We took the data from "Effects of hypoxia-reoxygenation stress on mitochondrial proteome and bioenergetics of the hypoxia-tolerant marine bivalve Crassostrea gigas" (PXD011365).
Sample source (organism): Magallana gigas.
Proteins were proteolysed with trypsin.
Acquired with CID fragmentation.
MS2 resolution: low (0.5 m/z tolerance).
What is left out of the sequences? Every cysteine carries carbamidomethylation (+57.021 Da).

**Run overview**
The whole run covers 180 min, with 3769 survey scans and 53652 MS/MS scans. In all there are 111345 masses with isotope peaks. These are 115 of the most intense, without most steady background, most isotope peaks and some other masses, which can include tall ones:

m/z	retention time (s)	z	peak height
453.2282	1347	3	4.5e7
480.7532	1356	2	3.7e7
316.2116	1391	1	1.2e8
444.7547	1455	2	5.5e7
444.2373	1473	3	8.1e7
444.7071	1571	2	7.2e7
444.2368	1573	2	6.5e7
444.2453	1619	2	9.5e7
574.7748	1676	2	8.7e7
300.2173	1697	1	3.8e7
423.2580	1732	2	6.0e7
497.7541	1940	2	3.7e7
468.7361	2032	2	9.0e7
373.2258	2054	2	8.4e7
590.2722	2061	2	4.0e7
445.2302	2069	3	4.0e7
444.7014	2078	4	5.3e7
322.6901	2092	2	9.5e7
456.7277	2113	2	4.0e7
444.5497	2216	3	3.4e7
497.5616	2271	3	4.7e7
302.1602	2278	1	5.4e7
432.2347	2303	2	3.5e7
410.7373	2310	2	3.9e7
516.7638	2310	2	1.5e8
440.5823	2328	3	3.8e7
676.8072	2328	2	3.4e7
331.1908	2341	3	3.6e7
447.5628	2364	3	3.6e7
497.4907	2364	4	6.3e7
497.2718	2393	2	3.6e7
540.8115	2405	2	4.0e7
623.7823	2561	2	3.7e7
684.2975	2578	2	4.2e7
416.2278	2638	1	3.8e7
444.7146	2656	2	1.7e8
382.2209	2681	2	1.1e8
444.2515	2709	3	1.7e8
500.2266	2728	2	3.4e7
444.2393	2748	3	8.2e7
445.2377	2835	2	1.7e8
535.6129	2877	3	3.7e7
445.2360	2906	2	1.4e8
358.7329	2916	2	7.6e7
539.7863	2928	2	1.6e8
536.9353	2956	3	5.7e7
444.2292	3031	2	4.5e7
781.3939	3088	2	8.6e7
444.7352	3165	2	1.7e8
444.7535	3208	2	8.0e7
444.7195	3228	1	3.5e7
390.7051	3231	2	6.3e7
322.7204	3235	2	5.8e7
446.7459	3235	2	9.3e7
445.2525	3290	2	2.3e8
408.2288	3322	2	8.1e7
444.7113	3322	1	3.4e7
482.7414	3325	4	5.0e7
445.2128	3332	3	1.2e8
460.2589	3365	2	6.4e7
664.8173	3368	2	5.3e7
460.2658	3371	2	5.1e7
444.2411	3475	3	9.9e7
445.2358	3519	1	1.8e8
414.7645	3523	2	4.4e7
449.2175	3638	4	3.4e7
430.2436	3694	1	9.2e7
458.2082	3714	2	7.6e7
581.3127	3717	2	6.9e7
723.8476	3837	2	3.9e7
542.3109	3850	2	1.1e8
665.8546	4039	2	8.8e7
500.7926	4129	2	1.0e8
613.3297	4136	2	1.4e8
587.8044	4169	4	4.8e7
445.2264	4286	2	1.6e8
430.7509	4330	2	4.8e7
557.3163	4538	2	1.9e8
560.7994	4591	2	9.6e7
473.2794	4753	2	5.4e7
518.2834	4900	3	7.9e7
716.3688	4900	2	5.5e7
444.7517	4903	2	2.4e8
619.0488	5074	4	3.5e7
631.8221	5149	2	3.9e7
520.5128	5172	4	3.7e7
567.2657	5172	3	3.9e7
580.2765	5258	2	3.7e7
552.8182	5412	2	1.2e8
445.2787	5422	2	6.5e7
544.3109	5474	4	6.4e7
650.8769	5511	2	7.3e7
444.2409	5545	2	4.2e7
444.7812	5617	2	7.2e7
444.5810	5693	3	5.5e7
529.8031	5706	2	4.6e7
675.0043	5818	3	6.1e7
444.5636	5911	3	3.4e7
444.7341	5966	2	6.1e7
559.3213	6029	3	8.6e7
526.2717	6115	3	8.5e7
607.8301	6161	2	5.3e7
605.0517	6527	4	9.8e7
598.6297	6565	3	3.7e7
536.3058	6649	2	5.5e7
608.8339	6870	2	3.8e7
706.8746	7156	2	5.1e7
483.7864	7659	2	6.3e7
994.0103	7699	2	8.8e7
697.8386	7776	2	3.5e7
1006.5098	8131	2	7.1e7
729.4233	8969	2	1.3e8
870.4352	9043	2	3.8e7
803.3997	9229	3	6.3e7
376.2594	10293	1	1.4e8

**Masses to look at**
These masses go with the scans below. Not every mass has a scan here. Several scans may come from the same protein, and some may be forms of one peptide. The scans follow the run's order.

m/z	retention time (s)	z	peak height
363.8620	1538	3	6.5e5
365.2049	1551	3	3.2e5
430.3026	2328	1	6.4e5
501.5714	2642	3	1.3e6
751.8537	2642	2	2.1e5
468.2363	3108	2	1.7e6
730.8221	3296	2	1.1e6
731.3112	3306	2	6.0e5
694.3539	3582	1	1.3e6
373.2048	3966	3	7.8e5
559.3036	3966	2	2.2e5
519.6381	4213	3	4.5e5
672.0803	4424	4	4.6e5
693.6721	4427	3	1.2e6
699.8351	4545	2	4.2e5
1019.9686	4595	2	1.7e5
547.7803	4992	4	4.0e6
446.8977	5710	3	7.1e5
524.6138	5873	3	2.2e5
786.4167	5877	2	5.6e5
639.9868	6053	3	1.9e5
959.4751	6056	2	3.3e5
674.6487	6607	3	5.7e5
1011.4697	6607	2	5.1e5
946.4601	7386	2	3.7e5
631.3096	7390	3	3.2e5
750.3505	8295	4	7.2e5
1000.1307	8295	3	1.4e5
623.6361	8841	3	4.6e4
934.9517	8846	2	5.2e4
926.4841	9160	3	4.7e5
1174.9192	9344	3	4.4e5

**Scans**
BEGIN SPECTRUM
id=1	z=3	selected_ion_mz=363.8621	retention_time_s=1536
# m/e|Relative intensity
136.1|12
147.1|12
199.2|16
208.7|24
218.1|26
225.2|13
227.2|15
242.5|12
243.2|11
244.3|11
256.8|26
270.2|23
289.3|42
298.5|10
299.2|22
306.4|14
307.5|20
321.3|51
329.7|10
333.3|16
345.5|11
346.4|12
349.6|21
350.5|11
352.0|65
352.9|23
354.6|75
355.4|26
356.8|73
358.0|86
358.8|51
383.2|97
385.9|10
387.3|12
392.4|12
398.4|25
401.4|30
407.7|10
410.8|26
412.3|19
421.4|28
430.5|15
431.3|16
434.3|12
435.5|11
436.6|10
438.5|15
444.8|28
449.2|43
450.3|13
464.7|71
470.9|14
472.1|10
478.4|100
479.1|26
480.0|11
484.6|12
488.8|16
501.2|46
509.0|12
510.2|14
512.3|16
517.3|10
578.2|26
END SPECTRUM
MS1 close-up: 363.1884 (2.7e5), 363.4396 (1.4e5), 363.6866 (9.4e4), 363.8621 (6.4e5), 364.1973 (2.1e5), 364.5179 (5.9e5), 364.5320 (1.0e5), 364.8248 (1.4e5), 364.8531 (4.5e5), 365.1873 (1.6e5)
Fragment matches:
m/z 147.1: y1 +K
m/z 218.1: y2 +A
m/z 289.3: y3 +A
m/z 449.2: y4 +C
m/z 225.2: y4 2+
m/z 578.2: y5 +E
m/z 354.6: y6 2+ +E
m/z 410.8: y7 2+ +I
m/z 488.8: y8 2+ +R
m/z 270.2: b2 +LR
m/z 383.2: b3 +I
m/z 512.3: b4 +E
m/z 256.8: b4 2+
m/z 321.3: b5 2+ +E
m/z 401.4: b6 2+ +C
m/z 358.0: prec-H2O 3+
m/z 450.3: y4 13C
Potential peptides:
  LRIEECAAK [0.99]
Source protein: methylmalonyl-CoA mutase (A0A8W8MDF6, Magallana gigas)

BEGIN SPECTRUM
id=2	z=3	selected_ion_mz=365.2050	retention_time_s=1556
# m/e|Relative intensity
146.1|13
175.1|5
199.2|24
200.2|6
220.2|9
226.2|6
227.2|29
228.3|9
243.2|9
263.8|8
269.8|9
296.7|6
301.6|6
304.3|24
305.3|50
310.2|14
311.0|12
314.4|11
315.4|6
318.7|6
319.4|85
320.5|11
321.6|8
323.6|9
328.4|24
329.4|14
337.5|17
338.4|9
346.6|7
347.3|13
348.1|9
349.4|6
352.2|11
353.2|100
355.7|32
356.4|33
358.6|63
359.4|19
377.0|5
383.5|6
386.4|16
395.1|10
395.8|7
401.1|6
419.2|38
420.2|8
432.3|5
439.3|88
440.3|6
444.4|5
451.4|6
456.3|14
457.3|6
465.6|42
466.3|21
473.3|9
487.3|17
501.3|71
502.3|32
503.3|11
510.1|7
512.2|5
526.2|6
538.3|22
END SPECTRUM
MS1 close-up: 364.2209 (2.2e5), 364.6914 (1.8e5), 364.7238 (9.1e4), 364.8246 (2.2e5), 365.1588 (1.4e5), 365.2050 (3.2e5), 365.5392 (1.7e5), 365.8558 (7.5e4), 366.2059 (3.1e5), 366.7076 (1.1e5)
Fragment matches:
m/z 175.1: y1 +R
m/z 439.3: y3 +YT
m/z 538.3: y4 +V
m/z 305.3: y5 2+ +A
m/z 419.2: y7 2+ +IN
m/z 243.2: b4 2+
m/z 328.4: b6 2+ +AV
m/z 269.8: y4 2+ or b5-H2O 2+
m/z 353.2: b3-H2O or y6-H2O 2+
m/z 359.4: prec-H2O 3+
m/z 440.3: y3 13C
Potential peptides:
  EKINAVYTR [0.80]
Source protein: Small ribosomal subunit protein uS15m (A0A8W8J3R2, Magallana gigas), if the peptide is right

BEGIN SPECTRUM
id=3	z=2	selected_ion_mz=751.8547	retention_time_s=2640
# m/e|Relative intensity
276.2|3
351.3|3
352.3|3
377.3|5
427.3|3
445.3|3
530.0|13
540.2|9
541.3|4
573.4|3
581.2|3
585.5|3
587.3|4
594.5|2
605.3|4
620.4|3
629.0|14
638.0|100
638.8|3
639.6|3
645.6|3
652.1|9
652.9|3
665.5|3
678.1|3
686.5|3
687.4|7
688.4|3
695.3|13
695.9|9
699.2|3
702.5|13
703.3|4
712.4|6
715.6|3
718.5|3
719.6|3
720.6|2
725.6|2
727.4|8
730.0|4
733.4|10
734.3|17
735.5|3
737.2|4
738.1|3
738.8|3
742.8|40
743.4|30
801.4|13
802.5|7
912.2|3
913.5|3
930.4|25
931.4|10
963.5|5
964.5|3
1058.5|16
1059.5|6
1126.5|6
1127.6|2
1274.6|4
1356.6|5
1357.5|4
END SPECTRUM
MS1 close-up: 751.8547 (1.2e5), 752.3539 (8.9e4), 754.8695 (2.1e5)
Fragment matches:
m/z 276.2: y2 +EK
m/z 377.3: y3 +T
m/z 540.2: y4 +Y
m/z 687.4: y5 +F
m/z 801.4: y6 +N
m/z 930.4: y7 +E
m/z 1058.5: y8 +K
m/z 530.0: y8 2+
m/z 594.5: y9 2+ +E
m/z 1274.6: y10 +S
m/z 638.0: y10 2+
m/z 695.3: y11 2+ +D
m/z 445.3: b4
m/z 573.4: b5 +K
m/z 702.5: b6 +E
m/z 963.5: b8 +NF
m/z 1126.5: b9 +Y
m/z 1356.6: b11 +TE
m/z 913.5: y7-NH3
m/z 629.0: y10-H2O 2+
m/z 427.3: b4-H2O
m/z 742.8: prec-H2O 2+
m/z 541.3: y4 13C
m/z 688.4: y5 13C
m/z 703.3: b6 13C
m/z 802.5: y6 13C
m/z 931.4: y7 13C
m/z 964.5: b8 13C
m/z 1059.5: y8 13C
m/z 1127.6: b9 13C
m/z 1357.5: b11 13C
Potential peptides:
  LDSEKENFYTEK [0.99]
Source protein: Small ribosomal subunit protein uS15m (A0A8W8J3R2, Magallana gigas)

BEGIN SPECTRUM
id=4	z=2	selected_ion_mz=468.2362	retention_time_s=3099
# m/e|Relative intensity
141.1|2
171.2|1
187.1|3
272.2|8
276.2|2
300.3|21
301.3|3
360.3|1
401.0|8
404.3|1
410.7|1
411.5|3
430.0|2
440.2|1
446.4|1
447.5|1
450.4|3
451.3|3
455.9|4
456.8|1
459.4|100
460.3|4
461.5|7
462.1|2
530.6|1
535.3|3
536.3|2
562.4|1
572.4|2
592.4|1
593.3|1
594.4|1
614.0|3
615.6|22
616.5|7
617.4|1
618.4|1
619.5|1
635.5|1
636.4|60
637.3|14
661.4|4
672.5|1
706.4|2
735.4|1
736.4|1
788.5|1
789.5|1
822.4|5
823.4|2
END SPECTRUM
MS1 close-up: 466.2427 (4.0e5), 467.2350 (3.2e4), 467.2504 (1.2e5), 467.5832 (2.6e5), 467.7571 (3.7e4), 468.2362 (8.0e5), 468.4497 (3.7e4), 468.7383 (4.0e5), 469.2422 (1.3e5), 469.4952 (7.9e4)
Fragment matches:
m/z 276.2: y2 +EK
m/z 535.3: y4 +MQ
m/z 636.4: y5 +T
m/z 822.4: y6 +W
m/z 300.3: b2 +IW
m/z 272.2: a2
m/z 459.4: prec-H2O 2+
m/z 637.3: y5 13C
m/z 823.4: y6 13C
Potential peptides:
  IWTMQEK [0.90]
Source protein: Small ribosomal subunit protein uS15m (A0A8W8J3R2, Magallana gigas)

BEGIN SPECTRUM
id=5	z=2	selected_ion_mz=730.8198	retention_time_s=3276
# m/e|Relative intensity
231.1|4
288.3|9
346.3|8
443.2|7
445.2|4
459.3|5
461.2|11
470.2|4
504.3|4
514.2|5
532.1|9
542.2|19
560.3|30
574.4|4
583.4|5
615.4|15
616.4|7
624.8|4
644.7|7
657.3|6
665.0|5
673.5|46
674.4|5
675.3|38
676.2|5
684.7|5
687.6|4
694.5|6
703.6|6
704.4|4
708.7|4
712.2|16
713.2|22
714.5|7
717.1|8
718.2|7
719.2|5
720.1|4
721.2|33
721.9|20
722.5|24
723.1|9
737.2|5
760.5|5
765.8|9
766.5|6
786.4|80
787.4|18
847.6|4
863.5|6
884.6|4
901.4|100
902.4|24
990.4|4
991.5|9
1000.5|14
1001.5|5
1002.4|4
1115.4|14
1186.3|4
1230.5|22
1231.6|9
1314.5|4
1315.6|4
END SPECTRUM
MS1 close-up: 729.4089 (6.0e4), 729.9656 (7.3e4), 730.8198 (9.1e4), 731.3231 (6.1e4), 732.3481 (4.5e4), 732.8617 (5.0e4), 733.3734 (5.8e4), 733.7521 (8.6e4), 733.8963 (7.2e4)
Fragment matches:
m/z 459.3: y4
m/z 574.4: y5 +D
m/z 786.4: y7 +PD
m/z 901.4: y8 +D
m/z 1000.5: y9 +V
m/z 1230.5: y11 +DD
m/z 231.1: b2 +TE
m/z 461.2: b4 +DD
m/z 560.3: b5 +V
m/z 675.3: b6 +D
m/z 1002.4: b9 +PDD
m/z 1115.4: b10 +I
m/z 1186.3: b11 +A
m/z 1314.5: b12 +Q
m/z 443.2: b4-H2O
m/z 542.2: b5-H2O
m/z 657.3: b6-H2O
m/z 532.1: a5
m/z 346.3: y3 or b3
m/z 721.9: prec-H2O 2+
m/z 676.2: b6 13C
m/z 787.4: y7 13C
m/z 902.4: y8 13C
m/z 1001.5: y9 13C
m/z 1231.6: y11 13C
m/z 1315.6: b12 13C
Potential peptides:
  TEDDVDPDDIAQK [0.99]
Source protein: Coactosin-like protein (CGI_10006952, K1R3G2, Magallana gigas)

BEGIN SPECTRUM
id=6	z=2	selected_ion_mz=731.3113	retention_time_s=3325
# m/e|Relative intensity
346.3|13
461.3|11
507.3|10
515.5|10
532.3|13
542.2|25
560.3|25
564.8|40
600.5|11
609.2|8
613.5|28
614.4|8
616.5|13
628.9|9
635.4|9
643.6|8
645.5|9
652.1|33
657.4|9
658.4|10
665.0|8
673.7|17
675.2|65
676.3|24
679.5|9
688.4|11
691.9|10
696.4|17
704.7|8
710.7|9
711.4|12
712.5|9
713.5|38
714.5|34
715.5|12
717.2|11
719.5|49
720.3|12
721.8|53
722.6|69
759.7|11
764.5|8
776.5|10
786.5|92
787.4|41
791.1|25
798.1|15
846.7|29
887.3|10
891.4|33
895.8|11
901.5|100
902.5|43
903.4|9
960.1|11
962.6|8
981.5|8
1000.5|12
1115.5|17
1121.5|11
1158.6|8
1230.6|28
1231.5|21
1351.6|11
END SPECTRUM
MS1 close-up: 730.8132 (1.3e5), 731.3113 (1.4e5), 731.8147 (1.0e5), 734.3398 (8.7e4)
Against scan 5, this peptide measures about 0.98 Da heavier. The peaks in common include that scan's b4, b5, b6 and b10.
Fragment matches:
m/z 787.4: y7
m/z 902.5: y8 +D
m/z 1231.5: y11 +DDV
m/z 616.5: y11 2+
m/z 461.3: b4
m/z 560.3: b5 +V
m/z 675.2: b6 +D
m/z 887.3: b8 +PD
m/z 1115.5: b10 +DI
m/z 542.2: b5-H2O
m/z 532.3: a5
m/z 1158.6: a11
m/z 722.6: prec-H2O 2+
m/z 676.3: b6 13C
m/z 903.4: y8 13C
Potential peptides:
  TEDDVDPDDIAQ(+0.98)K [0.85]
  TEDDVDPDDIAQK isolated at M+1 [0.10]
The 1 Da shift has two readings: isotope or deamidation.
Source protein: Coactosin-like protein (CGI_10006952, K1R3G2, Magallana gigas)

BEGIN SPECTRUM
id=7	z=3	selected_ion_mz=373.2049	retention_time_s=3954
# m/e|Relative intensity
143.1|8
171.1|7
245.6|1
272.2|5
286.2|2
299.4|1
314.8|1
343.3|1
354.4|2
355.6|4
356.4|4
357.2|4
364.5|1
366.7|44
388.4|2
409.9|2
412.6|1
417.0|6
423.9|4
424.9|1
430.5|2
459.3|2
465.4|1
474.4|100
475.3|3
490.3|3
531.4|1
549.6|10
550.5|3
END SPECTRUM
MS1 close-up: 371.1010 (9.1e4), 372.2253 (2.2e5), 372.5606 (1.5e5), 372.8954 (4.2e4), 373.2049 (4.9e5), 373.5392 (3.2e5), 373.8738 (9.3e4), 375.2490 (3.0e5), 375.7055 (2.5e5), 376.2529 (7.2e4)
Fragment matches:
m/z 272.2: y2 +PR
m/z 490.3: y4 +FA
m/z 417.0: y7 2+ +VDK
m/z 474.4: y8 2+ +D
m/z 171.1: b2 +GL
m/z 423.9: b8 2+
m/z 143.1: a2
Potential peptides:
  GLDVDKFAPR [0.99]
Source protein: methylmalonyl-CoA mutase (A0A8W8MDF6, Magallana gigas)

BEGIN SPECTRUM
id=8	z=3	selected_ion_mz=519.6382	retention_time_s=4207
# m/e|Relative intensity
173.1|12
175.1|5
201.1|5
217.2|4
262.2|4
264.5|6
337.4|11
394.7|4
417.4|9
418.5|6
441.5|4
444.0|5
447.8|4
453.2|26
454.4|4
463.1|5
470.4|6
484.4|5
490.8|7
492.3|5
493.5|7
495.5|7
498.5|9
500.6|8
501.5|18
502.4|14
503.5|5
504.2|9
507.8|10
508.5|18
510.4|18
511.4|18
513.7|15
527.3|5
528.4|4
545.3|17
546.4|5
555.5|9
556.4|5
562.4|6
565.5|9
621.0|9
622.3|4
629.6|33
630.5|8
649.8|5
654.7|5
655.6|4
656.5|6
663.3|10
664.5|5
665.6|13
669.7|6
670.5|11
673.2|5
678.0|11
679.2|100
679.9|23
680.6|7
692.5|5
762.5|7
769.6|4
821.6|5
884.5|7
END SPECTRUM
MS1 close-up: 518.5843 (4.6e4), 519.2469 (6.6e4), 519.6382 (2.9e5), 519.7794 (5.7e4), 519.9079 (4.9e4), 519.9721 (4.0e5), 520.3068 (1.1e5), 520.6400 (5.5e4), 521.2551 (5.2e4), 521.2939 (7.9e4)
Fragment matches:
m/z 175.1: y1 +R
m/z 417.4: y3 +IE
m/z 545.3: y4 +Q
m/z 673.2: y5 +K
m/z 337.4: y5 2+
m/z 394.7: y6 2+ +D
m/z 565.5: y9 2+ +EVL
m/z 629.6: y10 2+ +K
m/z 679.2: y11 2+ +V
m/z 453.2: y11 3+
m/z 201.1: b2 +SI
m/z 656.5: b6
m/z 769.6: b7 +L
m/z 884.5: b8 +D
m/z 527.3: y4-H2O
m/z 173.1: a2
m/z 513.7: prec-H2O 3+
m/z 546.4: y4 13C
Potential peptides:
  SIVKEVLDKQIER [0.99]
Source protein: Tetraspanin (A0A8W8NIE7, Magallana gigas)

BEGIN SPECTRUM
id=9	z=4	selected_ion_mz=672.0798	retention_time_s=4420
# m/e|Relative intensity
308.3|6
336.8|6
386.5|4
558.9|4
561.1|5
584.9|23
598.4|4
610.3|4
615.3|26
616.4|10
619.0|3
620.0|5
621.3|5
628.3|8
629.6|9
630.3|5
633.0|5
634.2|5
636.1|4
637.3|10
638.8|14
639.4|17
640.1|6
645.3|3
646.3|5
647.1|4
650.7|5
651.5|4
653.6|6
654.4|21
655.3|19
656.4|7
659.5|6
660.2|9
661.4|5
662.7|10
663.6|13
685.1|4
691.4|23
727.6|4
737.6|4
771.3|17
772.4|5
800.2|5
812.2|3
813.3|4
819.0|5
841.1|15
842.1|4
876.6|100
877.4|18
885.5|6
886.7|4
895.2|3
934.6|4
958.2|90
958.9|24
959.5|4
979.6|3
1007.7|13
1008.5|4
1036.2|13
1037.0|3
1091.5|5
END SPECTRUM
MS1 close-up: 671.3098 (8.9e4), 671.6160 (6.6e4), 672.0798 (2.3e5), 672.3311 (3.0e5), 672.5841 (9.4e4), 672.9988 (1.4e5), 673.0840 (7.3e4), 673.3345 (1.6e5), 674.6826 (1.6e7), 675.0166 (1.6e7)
Fragment matches:
m/z 615.3: y5
m/z 771.3: y7 +VG
m/z 934.6: y8 +Y
m/z 727.6: b13 2+
m/z 841.1: b16 2+ +LGG
m/z 876.6: b17 2+ +A
m/z 584.9: b17 3+
m/z 958.2: b18 2+ +Y
m/z 1007.7: b19 2+ +V
m/z 1036.2: b20 2+ +G
m/z 691.4: b20 3+
m/z 654.4: y6-H2O
m/z 616.4: y5 13C
m/z 772.4: y7 13C
Potential peptides:
  TLTEHNSHVGYVDLGGAYVGPTQNR [0.90]
Source protein: Amine oxidase (maoA, Q70PK2, Magallana gigas)

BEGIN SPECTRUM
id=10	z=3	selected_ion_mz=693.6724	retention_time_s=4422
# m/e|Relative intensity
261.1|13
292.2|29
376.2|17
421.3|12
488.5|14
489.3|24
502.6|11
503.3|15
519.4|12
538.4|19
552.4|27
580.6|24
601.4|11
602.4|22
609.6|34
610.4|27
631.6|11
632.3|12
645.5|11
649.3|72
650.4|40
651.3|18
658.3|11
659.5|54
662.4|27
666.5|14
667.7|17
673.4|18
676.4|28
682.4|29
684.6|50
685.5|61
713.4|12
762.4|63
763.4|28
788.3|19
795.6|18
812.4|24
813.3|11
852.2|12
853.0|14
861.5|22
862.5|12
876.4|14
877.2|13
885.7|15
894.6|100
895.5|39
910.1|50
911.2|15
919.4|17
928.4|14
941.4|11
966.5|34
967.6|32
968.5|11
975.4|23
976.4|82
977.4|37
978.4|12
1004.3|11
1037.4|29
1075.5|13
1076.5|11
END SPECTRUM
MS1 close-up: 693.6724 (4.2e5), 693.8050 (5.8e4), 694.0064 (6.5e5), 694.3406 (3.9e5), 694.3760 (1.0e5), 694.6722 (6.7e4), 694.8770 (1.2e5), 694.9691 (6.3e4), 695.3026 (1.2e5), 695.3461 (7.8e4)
Fragment matches:
m/z 261.1: y2 +NK
m/z 376.2: y3 +D
m/z 489.3: y4 +I
m/z 649.3: y5 +C
m/z 762.4: y6 +L
m/z 861.5: y7 +V
m/z 976.4: y8 +D
m/z 1075.5: y9 +V
m/z 538.4: y9 2+
m/z 666.5: y11 2+ +QQ
m/z 795.6: y13 2+ +EE
m/z 894.6: y15 2+ +PT
m/z 292.2: b2 +YK
m/z 876.4: b7
m/z 552.4: b9 2+ +QV
m/z 609.6: b10 2+ +D
m/z 659.5: b11 2+ +V
m/z 910.1: b15 2+
m/z 632.3: y5-NH3
m/z 602.4: y10 2+ or b5-NH3
m/z 650.4: y5 13C
m/z 763.4: y6 13C
m/z 862.5: y7 13C
m/z 977.4: y8 13C
m/z 1076.5: y9 13C
Potential peptides:
  YKPTEEQQVDVLCIDNK [0.99]
Source protein: a variant or close relative of methylmalonyl-CoA mutase (A0A8W8MDF6, Magallana gigas)

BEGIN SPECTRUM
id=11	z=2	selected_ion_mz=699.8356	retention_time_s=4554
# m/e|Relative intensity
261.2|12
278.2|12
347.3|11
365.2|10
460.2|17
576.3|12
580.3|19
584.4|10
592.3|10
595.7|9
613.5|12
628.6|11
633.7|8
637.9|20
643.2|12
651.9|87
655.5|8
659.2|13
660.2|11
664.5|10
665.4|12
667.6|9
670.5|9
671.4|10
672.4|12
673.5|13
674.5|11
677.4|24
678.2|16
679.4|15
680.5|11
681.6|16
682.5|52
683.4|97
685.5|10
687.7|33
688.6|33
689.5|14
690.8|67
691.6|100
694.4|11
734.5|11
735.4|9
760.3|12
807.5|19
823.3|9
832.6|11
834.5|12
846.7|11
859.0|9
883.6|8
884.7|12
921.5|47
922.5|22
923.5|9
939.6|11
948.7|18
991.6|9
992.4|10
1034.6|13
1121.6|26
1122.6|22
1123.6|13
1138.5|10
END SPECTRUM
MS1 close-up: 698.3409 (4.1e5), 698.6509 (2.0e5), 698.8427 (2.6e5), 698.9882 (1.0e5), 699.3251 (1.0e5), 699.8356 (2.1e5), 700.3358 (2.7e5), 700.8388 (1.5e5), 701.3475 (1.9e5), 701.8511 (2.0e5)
Fragment matches: none made
Potential peptides: no peptide assigned

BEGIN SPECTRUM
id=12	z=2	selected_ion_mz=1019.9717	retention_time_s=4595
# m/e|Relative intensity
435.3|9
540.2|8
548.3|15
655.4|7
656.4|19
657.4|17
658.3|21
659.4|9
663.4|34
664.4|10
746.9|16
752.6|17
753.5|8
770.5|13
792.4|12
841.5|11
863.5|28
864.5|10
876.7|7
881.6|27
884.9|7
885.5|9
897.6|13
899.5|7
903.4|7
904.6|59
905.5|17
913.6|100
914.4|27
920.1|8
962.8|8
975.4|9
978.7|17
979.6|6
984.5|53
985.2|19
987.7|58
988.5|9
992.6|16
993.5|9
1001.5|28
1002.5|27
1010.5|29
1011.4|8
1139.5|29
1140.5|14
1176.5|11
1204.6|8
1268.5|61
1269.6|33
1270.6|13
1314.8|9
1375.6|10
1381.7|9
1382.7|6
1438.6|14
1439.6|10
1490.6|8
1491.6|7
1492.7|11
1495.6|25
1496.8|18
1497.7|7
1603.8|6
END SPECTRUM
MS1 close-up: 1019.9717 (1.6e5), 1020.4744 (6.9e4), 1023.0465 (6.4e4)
Fragment matches:
m/z 435.3: y4
m/z 548.3: y5 +L
m/z 663.4: y6 +D
m/z 792.4: y7 +E
m/z 863.5: y8 +A
m/z 1139.5: y10 +EM(+15.99)
m/z 1268.5: y11 +E
m/z 1381.7: y12 +I
m/z 1438.6: y13 +G
m/z 1495.6: y14 +G
m/z 841.5: y16 2+ +GE
m/z 884.9: y17 2+ +S
m/z 913.6: y18 2+ +G
m/z 657.4: b8
m/z 770.5: b9 +I
m/z 899.5: b10 +E
m/z 1375.6: b14
m/z 1490.6: b15 +D
m/z 1603.8: b16 +L
m/z 904.6: y18-H2O 2+
m/z 664.4: y6 13C
m/z 864.5: y8 13C
m/z 1140.5: y10 13C
m/z 1269.6: y11 13C
m/z 1382.7: y12 13C
m/z 1439.6: y13 13C
m/z 1491.6: b15 13C
m/z 1496.8: y14 13C
Potential peptides:
  LVGSGEGGIEEM(+15.99)AEDLNSSK isolated at M+1 [0.99]
Source protein: Coactosin-like protein (CGI_10006952, K1R3G2, Magallana gigas)

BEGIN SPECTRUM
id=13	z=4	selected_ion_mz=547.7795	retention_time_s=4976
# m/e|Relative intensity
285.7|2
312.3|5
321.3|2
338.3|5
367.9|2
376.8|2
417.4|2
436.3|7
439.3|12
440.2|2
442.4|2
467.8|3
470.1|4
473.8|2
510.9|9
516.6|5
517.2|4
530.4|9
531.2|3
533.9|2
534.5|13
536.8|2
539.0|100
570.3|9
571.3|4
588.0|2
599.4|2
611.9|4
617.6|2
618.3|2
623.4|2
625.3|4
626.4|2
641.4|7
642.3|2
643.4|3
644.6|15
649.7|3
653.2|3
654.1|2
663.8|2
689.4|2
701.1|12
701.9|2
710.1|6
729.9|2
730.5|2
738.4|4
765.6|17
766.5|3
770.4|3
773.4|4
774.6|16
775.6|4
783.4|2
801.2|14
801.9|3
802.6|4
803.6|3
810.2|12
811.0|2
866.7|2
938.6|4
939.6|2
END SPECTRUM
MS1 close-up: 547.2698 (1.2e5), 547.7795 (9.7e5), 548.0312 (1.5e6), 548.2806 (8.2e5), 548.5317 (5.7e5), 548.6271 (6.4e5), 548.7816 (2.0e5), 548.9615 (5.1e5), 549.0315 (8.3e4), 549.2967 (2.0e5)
Fragment matches: none made
Potential peptides: no reliable match

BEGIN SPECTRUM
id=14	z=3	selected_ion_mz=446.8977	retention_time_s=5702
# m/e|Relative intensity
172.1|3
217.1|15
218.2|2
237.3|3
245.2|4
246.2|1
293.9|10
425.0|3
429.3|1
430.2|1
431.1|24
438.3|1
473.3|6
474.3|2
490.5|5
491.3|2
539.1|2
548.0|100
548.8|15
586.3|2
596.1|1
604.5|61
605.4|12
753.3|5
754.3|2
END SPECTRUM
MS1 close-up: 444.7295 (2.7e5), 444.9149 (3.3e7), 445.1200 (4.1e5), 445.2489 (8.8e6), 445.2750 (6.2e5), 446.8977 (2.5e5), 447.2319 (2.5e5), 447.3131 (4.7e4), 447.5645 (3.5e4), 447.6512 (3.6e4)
Fragment matches:
m/z 473.3: y4
m/z 237.3: y4 2+
m/z 293.9: y5 2+ +L
m/z 490.5: y8 2+ +MFD
m/z 548.0: y9 2+ +D
m/z 604.5: y10 2+ +I
m/z 245.2: b2 +MI
m/z 753.3: b6
m/z 217.1: a2
m/z 474.3: y4 13C
m/z 754.3: b6 13C
Potential peptides:
  MIDMFDLPTKK [0.99]
Source protein: Small ribosomal subunit protein uS15m (A0A8W8J3R2, Magallana gigas)

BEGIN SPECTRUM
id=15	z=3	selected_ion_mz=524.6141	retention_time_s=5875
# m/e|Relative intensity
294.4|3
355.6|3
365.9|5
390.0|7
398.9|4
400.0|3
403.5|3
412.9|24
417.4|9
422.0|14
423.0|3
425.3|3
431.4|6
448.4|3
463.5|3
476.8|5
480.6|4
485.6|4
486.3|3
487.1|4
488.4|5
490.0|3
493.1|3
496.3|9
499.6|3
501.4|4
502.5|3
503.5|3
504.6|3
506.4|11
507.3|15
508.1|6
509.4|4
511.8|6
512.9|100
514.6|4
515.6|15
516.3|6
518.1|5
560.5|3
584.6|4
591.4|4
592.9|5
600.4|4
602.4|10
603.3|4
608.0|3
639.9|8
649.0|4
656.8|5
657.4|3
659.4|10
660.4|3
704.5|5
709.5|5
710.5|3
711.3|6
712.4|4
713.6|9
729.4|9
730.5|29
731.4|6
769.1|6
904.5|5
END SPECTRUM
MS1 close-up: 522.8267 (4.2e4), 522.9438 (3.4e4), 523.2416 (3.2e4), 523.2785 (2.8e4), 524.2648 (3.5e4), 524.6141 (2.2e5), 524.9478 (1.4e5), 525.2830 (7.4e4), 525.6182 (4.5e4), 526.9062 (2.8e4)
Fragment matches:
m/z 488.4: y4
m/z 602.4: y5 +N
m/z 730.5: y6 +Q
m/z 729.4: b7
m/z 422.0: b8 2+ +I
m/z 412.9: b8-H2O 2+
m/z 713.6: b13 2+ or y13-H2O 2+
m/z 603.3: y5 13C
m/z 731.4: y6 13C
Potential peptides:
  QEELAGTIQNDILK [0.99]
Source protein: methylmalonyl-CoA mutase (A0A8W8MDF6, Magallana gigas)

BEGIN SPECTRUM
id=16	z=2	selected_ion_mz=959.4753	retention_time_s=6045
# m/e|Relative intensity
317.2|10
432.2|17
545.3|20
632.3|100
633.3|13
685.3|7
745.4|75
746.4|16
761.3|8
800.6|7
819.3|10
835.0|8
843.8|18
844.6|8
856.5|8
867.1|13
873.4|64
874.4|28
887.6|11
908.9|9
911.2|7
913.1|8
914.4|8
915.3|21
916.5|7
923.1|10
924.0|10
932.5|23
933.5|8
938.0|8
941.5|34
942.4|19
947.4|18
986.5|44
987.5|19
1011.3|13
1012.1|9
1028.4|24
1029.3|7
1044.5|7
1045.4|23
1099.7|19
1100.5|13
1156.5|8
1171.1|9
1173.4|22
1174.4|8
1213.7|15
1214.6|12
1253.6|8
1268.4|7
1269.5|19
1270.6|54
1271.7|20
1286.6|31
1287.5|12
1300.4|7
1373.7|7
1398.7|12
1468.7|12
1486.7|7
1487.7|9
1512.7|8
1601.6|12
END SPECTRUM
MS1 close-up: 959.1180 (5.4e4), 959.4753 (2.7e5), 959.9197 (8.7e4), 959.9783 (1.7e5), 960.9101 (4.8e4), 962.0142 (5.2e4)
Fragment matches:
m/z 317.2: y3 +AAR
m/z 432.2: y4 +D
m/z 545.3: y5 +I
m/z 632.3: y6 +S
m/z 745.4: y7 +L
m/z 873.4: y8 +Q
m/z 986.5: y9 +L
m/z 1099.7: y10 +L
m/z 1213.7: y11 +N
m/z 1270.6: y12 +G
m/z 1398.7: y13 +Q
m/z 1512.7: y14 +N
m/z 800.6: y15 2+ +S
m/z 924.0: y17 2+ +CS
m/z 819.3: b8
m/z 932.5: b9 +L
m/z 1045.4: b10 +L
m/z 1173.4: b11 +Q
m/z 1286.6: b12 +L
m/z 1373.7: b13 +S
m/z 1486.7: b14 +I
m/z 1601.6: b15 +D
m/z 856.5: y8-NH3
m/z 1253.6: y12-NH3
m/z 835.0: y16-H2O 2+
m/z 914.4: b9-H2O
m/z 915.3: b9-NH3
m/z 1028.4: b10-NH3
m/z 1156.5: b11-NH3
m/z 1268.4: b12-H2O
m/z 1269.5: b12-NH3
m/z 1468.7: b14-H2O
m/z 633.3: y6 13C
m/z 746.4: y7 13C
m/z 874.4: y8 13C
m/z 916.5: b9-NH3 13C
m/z 933.5: b9 13C
m/z 987.5: y9 13C
m/z 1029.3: b10-NH3 13C
m/z 1100.5: y10 13C
m/z 1174.4: b11 13C
m/z 1214.6: y11 13C
m/z 1271.7: y12 13C
m/z 1287.5: b12 13C
Potential peptides:
  ACSSNQGNLLQLSIDAAR [0.99]
Source protein: methylmalonyl-CoA mutase (A0A8W8MDF6, Magallana gigas)

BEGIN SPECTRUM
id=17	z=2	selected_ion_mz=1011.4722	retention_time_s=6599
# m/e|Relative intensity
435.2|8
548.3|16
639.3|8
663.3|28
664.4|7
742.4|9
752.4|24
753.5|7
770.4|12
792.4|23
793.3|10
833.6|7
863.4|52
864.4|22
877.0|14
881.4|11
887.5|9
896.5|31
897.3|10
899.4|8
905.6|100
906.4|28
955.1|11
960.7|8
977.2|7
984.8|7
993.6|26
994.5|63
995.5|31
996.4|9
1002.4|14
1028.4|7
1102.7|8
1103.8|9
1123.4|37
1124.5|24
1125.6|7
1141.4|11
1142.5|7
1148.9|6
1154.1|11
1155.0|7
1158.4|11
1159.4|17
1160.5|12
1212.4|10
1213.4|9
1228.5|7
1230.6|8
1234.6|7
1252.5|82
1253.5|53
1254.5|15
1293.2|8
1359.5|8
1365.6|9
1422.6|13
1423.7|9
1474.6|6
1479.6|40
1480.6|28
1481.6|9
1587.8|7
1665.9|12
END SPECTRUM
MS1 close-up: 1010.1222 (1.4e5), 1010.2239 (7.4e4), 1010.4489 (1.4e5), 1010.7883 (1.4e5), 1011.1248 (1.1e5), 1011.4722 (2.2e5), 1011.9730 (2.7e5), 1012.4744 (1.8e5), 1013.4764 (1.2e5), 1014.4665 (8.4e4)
Fragment matches:
m/z 435.2: y4
m/z 548.3: y5 +L
m/z 663.3: y6 +D
m/z 792.4: y7 +E
m/z 863.4: y8 +A
m/z 994.5: y9 +M
m/z 1123.4: y10 +E
m/z 1252.5: y11 +E
m/z 1365.6: y12 +I
m/z 1422.6: y13 +G
m/z 1479.6: y14 +G
m/z 833.6: y16 2+ +GE
m/z 877.0: y17 2+ +S
m/z 905.6: y18 2+ +G
m/z 955.1: y19 2+ +V
m/z 770.4: b9
m/z 899.4: b10 +E
m/z 1028.4: b11 +E
m/z 1159.4: b12 +M
m/z 1230.6: b13 +A
m/z 1359.5: b14 +E
m/z 1474.6: b15 +D
m/z 1587.8: b16 +L
m/z 1234.6: y11-H2O
m/z 896.5: y18-H2O 2+
m/z 639.3: b8-H2O
m/z 752.4: b9-H2O
m/z 881.4: b10-H2O
m/z 1141.4: b12-H2O
m/z 742.4: a9
m/z 1002.4: prec-H2O 2+
m/z 664.4: y6 13C
m/z 753.5: b9-H2O 13C
m/z 793.3: y7 13C
m/z 864.4: y8 13C
m/z 995.5: y9 13C
m/z 1124.5: y10 13C
m/z 1142.5: b12-H2O 13C
m/z 1160.5: b12 13C
m/z 1253.5: y11 13C
m/z 1423.7: y13 13C
m/z 1480.6: y14 13C
Potential peptides:
  LVGSGEGGIEEMAEDLNSSK [0.99]
Source protein: Coactosin-like protein (CGI_10006952, K1R3G2, Magallana gigas)

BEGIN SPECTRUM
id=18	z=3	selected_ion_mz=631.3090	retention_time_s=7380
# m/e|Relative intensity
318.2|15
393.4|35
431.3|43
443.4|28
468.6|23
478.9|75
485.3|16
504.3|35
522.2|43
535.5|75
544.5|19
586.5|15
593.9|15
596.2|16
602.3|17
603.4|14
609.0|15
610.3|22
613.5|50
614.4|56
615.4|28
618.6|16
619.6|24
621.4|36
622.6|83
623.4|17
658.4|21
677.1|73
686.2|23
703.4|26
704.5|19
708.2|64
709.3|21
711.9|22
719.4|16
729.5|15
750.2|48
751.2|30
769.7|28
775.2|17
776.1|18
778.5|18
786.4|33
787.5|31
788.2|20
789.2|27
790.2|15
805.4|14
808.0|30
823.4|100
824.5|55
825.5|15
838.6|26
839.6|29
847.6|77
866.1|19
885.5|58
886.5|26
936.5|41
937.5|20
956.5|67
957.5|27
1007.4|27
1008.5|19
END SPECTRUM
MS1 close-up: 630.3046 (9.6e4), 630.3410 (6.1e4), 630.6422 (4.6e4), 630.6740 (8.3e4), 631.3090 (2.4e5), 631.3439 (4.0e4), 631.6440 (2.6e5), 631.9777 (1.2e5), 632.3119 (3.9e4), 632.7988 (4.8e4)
Fragment matches:
m/z 522.2: y4
m/z 621.4: y5 +V
m/z 708.2: y6 +S
m/z 823.4: y7 +D
m/z 936.5: y8 +I
m/z 504.3: y9 2+ +A
m/z 711.9: y14 2+
m/z 847.6: y17 2+ +GDV
m/z 658.4: b7
m/z 729.5: b8 +A
m/z 786.4: b9 +G
m/z 885.5: b10 +V
m/z 443.4: b10 2+
m/z 956.5: b11 +A
m/z 478.9: b11 2+
m/z 535.5: b12 2+ +I
m/z 686.2: b15 2+ +DSV
m/z 750.2: b16 2+ +E
m/z 808.0: b17 2+ +D
m/z 805.4: y7-H2O
m/z 677.1: b15-H2O 2+
m/z 709.3: y6 13C
m/z 824.5: y7 13C
m/z 886.5: b10 13C
m/z 937.5: y8 13C
m/z 957.5: b11 13C
Potential peptides:
  VVGDVGMAGVAIDSVEDMK [0.99]
Source protein: methylmalonyl-CoA mutase (A0A8W8MDF6, Magallana gigas)

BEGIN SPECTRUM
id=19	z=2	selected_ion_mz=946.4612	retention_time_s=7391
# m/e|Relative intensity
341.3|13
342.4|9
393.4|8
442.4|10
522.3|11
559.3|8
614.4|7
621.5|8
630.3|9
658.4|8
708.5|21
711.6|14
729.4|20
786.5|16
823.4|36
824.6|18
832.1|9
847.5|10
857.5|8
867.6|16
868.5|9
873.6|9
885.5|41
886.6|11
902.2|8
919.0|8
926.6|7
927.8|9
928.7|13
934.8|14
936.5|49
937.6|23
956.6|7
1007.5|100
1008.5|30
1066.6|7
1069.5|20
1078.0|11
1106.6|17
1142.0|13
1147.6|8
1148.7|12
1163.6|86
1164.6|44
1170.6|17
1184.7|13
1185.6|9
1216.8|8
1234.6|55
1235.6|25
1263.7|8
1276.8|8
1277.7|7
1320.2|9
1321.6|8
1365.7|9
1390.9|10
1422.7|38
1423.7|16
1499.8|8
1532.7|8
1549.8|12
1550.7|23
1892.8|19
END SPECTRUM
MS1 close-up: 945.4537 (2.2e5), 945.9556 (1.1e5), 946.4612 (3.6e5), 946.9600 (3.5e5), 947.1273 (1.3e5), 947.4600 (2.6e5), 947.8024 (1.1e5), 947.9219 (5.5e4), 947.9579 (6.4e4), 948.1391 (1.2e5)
The same neutral mass as scan 18, in a different charge state and at about the same time. The peaks in common include that scan's b10, b11, y4, y5, y6, y7, y8 and y17 2+.
Fragment matches:
m/z 393.4: y3 +DMK
m/z 522.3: y4 +E
m/z 621.5: y5 +V
m/z 708.5: y6 +S
m/z 823.4: y7 +D
m/z 936.5: y8 +I
m/z 1007.5: y9 +A
m/z 1106.6: y10 +V
m/z 1163.6: y11 +G
m/z 1234.6: y12 +A
m/z 1365.7: y13 +M
m/z 1422.7: y14 +G
m/z 847.5: y17 2+ +GDV
m/z 658.4: b7
m/z 729.4: b8 +A
m/z 786.5: b9 +G
m/z 885.5: b10 +V
m/z 956.6: b11 +A
m/z 1069.5: b12 +I
m/z 1184.7: b13 +D
m/z 1499.8: b16 +SVE
m/z 1216.8: y12-H2O
m/z 867.6: b10-H2O
m/z 442.4: a5
m/z 630.3: a7
m/z 857.5: a10
m/z 868.5: b10-H2O 13C
m/z 886.6: b10 13C
m/z 1008.5: y9 13C
m/z 1164.6: y11 13C
m/z 1185.6: b13 13C
m/z 1235.6: y12 13C
m/z 1423.7: y14 13C
Potential peptides:
  VVGDVGMAGVAIDSVEDMK [0.99]
Source protein: methylmalonyl-CoA mutase (A0A8W8MDF6, Magallana gigas)

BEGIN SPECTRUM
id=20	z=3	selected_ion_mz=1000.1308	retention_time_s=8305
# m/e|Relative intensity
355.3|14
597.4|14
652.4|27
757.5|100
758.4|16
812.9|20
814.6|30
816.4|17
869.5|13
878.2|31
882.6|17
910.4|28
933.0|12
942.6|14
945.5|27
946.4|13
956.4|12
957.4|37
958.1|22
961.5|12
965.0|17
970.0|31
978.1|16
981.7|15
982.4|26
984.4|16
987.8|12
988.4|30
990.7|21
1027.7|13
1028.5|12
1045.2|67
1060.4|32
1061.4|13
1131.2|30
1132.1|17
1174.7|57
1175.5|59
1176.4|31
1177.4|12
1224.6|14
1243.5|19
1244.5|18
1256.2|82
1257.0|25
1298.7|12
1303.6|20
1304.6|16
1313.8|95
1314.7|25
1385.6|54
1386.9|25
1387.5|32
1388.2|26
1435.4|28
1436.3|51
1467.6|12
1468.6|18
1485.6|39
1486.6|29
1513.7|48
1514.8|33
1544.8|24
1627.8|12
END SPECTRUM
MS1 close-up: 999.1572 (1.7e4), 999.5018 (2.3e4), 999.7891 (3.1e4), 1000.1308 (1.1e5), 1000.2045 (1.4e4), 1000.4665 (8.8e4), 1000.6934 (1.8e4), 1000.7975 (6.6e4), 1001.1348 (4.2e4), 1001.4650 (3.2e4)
Fragment matches:
m/z 816.4: y6
m/z 945.5: y7 +E
m/z 1060.4: y8 +D
m/z 1175.5: y9 +D
m/z 1303.6: y10 +K
m/z 652.4: y10 2+
m/z 1513.7: y12 +PL
m/z 757.5: y12 2+
m/z 878.2: y14 2+ +LE
m/z 1045.2: y17 2+ +FGE
m/z 1131.2: y19 2+ +GD
m/z 1174.7: y20 2+ +S
m/z 1256.2: y21 2+ +Y
m/z 1313.8: y22 2+ +D
m/z 1387.5: y23 2+ +F
m/z 957.4: y24 3+ +P
m/z 910.4: b8
m/z 1243.5: b11 +FGE
m/z 1485.6: b13 +LE
m/z 970.0: b17 2+
m/z 1027.7: b18 2+ +D
m/z 812.9: y13-H2O 2+
m/z 869.5: y14-H2O 2+
m/z 355.3: b3-H2O
m/z 1467.6: b13-H2O
m/z 1468.6: b13-NH3
m/z 946.4: y7 13C
m/z 1061.4: y8 13C
m/z 1176.4: y9 13C
m/z 1244.5: b11 13C
m/z 1304.6: y10 13C
m/z 1486.6: b13 13C
m/z 1514.8: y12 13C
Potential peptides:
  KPFDYSGDFGELEPLKDDETMFVYR [0.99]
Source protein: Small ribosomal subunit protein uS15m (A0A8W8J3R2, Magallana gigas)

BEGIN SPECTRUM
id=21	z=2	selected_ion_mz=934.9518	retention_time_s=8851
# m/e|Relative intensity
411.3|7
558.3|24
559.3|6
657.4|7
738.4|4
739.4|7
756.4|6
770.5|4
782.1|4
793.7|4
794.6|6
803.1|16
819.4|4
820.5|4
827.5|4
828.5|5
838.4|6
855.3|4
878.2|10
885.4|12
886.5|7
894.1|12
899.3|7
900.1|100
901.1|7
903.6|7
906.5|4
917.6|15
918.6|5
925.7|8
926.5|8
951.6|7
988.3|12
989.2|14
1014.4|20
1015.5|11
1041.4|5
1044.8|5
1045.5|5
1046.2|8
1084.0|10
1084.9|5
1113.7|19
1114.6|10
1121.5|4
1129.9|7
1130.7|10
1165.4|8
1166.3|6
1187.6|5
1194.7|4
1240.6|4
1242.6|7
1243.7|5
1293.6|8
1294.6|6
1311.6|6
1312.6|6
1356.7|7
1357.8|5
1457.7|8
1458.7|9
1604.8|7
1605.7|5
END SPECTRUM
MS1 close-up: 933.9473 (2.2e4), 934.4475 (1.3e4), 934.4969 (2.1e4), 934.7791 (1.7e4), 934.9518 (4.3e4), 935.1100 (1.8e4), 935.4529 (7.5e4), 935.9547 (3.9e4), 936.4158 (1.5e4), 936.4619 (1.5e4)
Fragment matches:
m/z 411.3: y3 +YTK
m/z 558.3: y4 +F
m/z 657.4: y5 +V
m/z 770.5: y6 +L
m/z 885.4: y7 +D
m/z 1014.4: y8 +E
m/z 1113.7: y9 +V
m/z 1242.6: y10 +E
m/z 1356.7: y11 +N
m/z 1457.7: y12 +T
m/z 803.1: y13 2+ +F
m/z 756.4: b6
m/z 855.3: b7 +V
m/z 1311.6: b11
m/z 1458.7: b12 +F
m/z 738.4: b6-H2O
m/z 739.4: b6-NH3
m/z 838.4: b7-NH3
m/z 1194.7: b10-H2O
m/z 1293.6: b11-H2O
m/z 827.5: a7
m/z 559.3: y4 13C
m/z 886.5: y7 13C
m/z 1015.5: y8 13C
m/z 1114.6: y9 13C
m/z 1243.7: y10 13C
m/z 1312.6: b11 13C
m/z 1357.8: y11 13C
Potential peptides:
  TYFTNEVEDLVFYTK [0.99]
Source protein: Amine oxidase (maoA, Q70PK2, Magallana gigas)

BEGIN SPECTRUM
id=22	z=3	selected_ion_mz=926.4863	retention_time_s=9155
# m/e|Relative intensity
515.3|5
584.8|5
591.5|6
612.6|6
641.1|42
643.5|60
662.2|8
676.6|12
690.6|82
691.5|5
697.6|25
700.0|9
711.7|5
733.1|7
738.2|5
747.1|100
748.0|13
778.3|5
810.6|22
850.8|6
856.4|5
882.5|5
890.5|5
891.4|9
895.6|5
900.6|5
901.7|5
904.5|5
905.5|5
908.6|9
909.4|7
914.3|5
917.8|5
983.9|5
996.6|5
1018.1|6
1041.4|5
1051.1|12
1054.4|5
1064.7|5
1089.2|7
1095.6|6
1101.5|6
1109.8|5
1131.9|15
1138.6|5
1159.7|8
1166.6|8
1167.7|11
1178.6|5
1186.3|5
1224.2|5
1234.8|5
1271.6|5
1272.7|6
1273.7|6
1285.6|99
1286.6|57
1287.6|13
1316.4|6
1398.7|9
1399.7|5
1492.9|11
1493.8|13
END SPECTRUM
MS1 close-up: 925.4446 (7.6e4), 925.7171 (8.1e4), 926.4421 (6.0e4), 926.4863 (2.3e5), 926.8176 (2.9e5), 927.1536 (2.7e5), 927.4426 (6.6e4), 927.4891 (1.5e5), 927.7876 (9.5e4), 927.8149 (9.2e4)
Fragment matches:
m/z 1285.6: y10
m/z 643.5: y10 2+
m/z 1398.7: y11 +I
m/z 700.0: y11 2+
m/z 891.4: y16 2+
m/z 996.6: b9
m/z 1095.6: b10 +V
m/z 1166.6: b11 +A
m/z 641.1: b13 2+ +GG
m/z 690.6: b14 2+ +V
m/z 1492.9: b15 +I
m/z 747.1: b15 2+
m/z 1234.8: b23 2+
m/z 1316.4: b24 2+ +Y
m/z 1286.6: y10 13C
m/z 1399.7: y11 13C
Potential peptides:
  NMGRPDILVVAGGVIPPQDYDFLYK [0.99]
Source protein: methylmalonyl-CoA mutase (A0A8W8MDF6, Magallana gigas)

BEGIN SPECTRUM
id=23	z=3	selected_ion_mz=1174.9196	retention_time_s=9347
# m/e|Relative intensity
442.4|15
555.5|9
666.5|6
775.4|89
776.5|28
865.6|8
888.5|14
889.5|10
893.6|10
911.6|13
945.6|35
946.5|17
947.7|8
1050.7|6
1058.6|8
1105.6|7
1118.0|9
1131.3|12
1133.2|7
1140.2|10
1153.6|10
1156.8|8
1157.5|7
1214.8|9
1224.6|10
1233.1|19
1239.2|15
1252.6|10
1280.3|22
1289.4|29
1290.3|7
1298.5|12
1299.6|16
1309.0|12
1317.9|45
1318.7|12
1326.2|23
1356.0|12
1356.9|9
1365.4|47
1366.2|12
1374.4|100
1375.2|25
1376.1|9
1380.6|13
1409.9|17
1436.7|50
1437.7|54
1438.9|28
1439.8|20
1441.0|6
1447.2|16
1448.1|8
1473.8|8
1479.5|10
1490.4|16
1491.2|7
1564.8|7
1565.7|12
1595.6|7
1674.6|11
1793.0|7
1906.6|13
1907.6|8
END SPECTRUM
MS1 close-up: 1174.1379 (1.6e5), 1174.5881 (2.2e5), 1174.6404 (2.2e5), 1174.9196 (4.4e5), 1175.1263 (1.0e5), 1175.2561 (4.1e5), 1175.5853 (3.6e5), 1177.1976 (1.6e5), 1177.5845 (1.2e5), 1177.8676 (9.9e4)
Fragment matches:
m/z 775.4: y7
m/z 888.5: y8 +L
m/z 945.6: y9 +G
m/z 1252.6: y24 2+
m/z 1326.2: y25 2+ +F
m/z 1133.2: b22 2+
m/z 1233.1: b24 2+ +EA
m/z 1374.4: b27 2+ +LGL
m/z 1473.8: b29 2+ +PT
m/z 1595.6: b31 2+ +PF
m/z 1674.6: b33 2+ +SA
m/z 1105.6: a12
m/z 1317.9: b26 2+ or y25-NH3 2+
m/z 776.5: y7 13C
m/z 889.5: y8 13C
m/z 946.5: y9 13C
Potential peptides:
  TVIEAMGAVFGGTQSLHTN(+0.98)SFDEALGLPTPFSAR [0.70]
  TVIEAMGAVFGGTQ(+0.98)SLHTNSFDEALGLPTPFSAR [0.15]
Source protein: methylmalonyl-CoA mutase (A0A8W8MDF6, Magallana gigas)

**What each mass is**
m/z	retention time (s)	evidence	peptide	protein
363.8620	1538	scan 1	LRIEECAAK	methylmalonyl-CoA mutase (A0A8W8MDF6)
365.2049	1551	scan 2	EKINAVYTR (uncertain)	Small ribosomal subunit protein uS15m (A0A8W8J3R2), if the peptide is right
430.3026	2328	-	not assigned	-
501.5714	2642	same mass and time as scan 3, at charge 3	LDSEKENFYTEK	Small ribosomal subunit protein uS15m (A0A8W8J3R2)
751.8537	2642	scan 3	LDSEKENFYTEK	Small ribosomal subunit protein uS15m (A0A8W8J3R2)
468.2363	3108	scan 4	IWTMQEK	Small ribosomal subunit protein uS15m (A0A8W8J3R2)
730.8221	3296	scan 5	TEDDVDPDDIAQK	Coactosin-like protein (K1R3G2)
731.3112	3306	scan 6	TEDDVDPDDIAQ(+0.98)K	Coactosin-like protein (K1R3G2)
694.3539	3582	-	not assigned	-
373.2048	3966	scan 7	GLDVDKFAPR	methylmalonyl-CoA mutase (A0A8W8MDF6)
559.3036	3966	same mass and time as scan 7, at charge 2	GLDVDKFAPR	methylmalonyl-CoA mutase (A0A8W8MDF6)
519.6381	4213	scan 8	SIVKEVLDKQIER	Tetraspanin (A0A8W8NIE7)
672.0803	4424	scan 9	TLTEHNSHVGYVDLGGAYVGPTQNR	maoA
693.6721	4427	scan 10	YKPTEEQQVDVLCIDNK	a variant or close relative of methylmalonyl-CoA mutase (A0A8W8MDF6)
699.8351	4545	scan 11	not assigned	-
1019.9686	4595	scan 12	LVGSGEGGIEEM(+15.99)AEDLNSSK isolated at M+1	Coactosin-like protein (K1R3G2)
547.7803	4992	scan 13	not assigned	-
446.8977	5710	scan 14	MIDMFDLPTKK	Small ribosomal subunit protein uS15m (A0A8W8J3R2)
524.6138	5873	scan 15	QEELAGTIQNDILK	methylmalonyl-CoA mutase (A0A8W8MDF6)
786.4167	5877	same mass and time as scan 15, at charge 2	QEELAGTIQNDILK	methylmalonyl-CoA mutase (A0A8W8MDF6)
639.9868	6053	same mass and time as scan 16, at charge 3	ACSSNQGNLLQLSIDAAR	methylmalonyl-CoA mutase (A0A8W8MDF6)
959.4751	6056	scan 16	ACSSNQGNLLQLSIDAAR	methylmalonyl-CoA mutase (A0A8W8MDF6)
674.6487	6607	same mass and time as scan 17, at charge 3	LVGSGEGGIEEMAEDLNSSK	Coactosin-like protein (K1R3G2)
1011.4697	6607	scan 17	LVGSGEGGIEEMAEDLNSSK	Coactosin-like protein (K1R3G2)
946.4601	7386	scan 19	VVGDVGMAGVAIDSVEDMK	methylmalonyl-CoA mutase (A0A8W8MDF6)
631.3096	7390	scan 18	VVGDVGMAGVAIDSVEDMK	methylmalonyl-CoA mutase (A0A8W8MDF6)
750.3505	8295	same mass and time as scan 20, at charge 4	KPFDYSGDFGELEPLKDDETMFVYR	Small ribosomal subunit protein uS15m (A0A8W8J3R2)
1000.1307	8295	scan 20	KPFDYSGDFGELEPLKDDETMFVYR	Small ribosomal subunit protein uS15m (A0A8W8J3R2)
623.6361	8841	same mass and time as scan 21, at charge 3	TYFTNEVEDLVFYTK	maoA
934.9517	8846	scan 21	TYFTNEVEDLVFYTK	maoA
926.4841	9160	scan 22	NMGRPDILVVAGGVIPPQDYDFLYK	methylmalonyl-CoA mutase (A0A8W8MDF6)
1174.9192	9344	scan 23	TVIEAMGAVFGGTQSLHTN(+0.98)SFDEALGLPTPFSAR (uncertain)	methylmalonyl-CoA mutase (A0A8W8MDF6)

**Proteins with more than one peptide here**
- Scans 1, 7, 10, 15, 16, 18, 19, 22 and 23: 8 peptides of methylmalonyl-CoA mutase (A0A8W8MDF6, Magallana gigas) or of its close relatives.
- Scans 3, 4, 14 and 20: 4 peptides of Small ribosomal subunit protein uS15m (A0A8W8J3R2, Magallana gigas). These scans cover residues 135-145, 152-176, 208-214 and 328-339 of its 425 residues. Scan 2 may belong here too.
- Scans 5, 6, 12 and 17: 2 peptides of Coactosin-like protein (CGI_10006952, K1R3G2, Magallana gigas). These scans cover residues 42-61 and 119-131 of its 521 residues.
- Scans 9 and 21: 2 peptides of Amine oxidase (maoA, Q70PK2, Magallana gigas). These scans cover residues 47-71 and 83-97 of its 521 residues.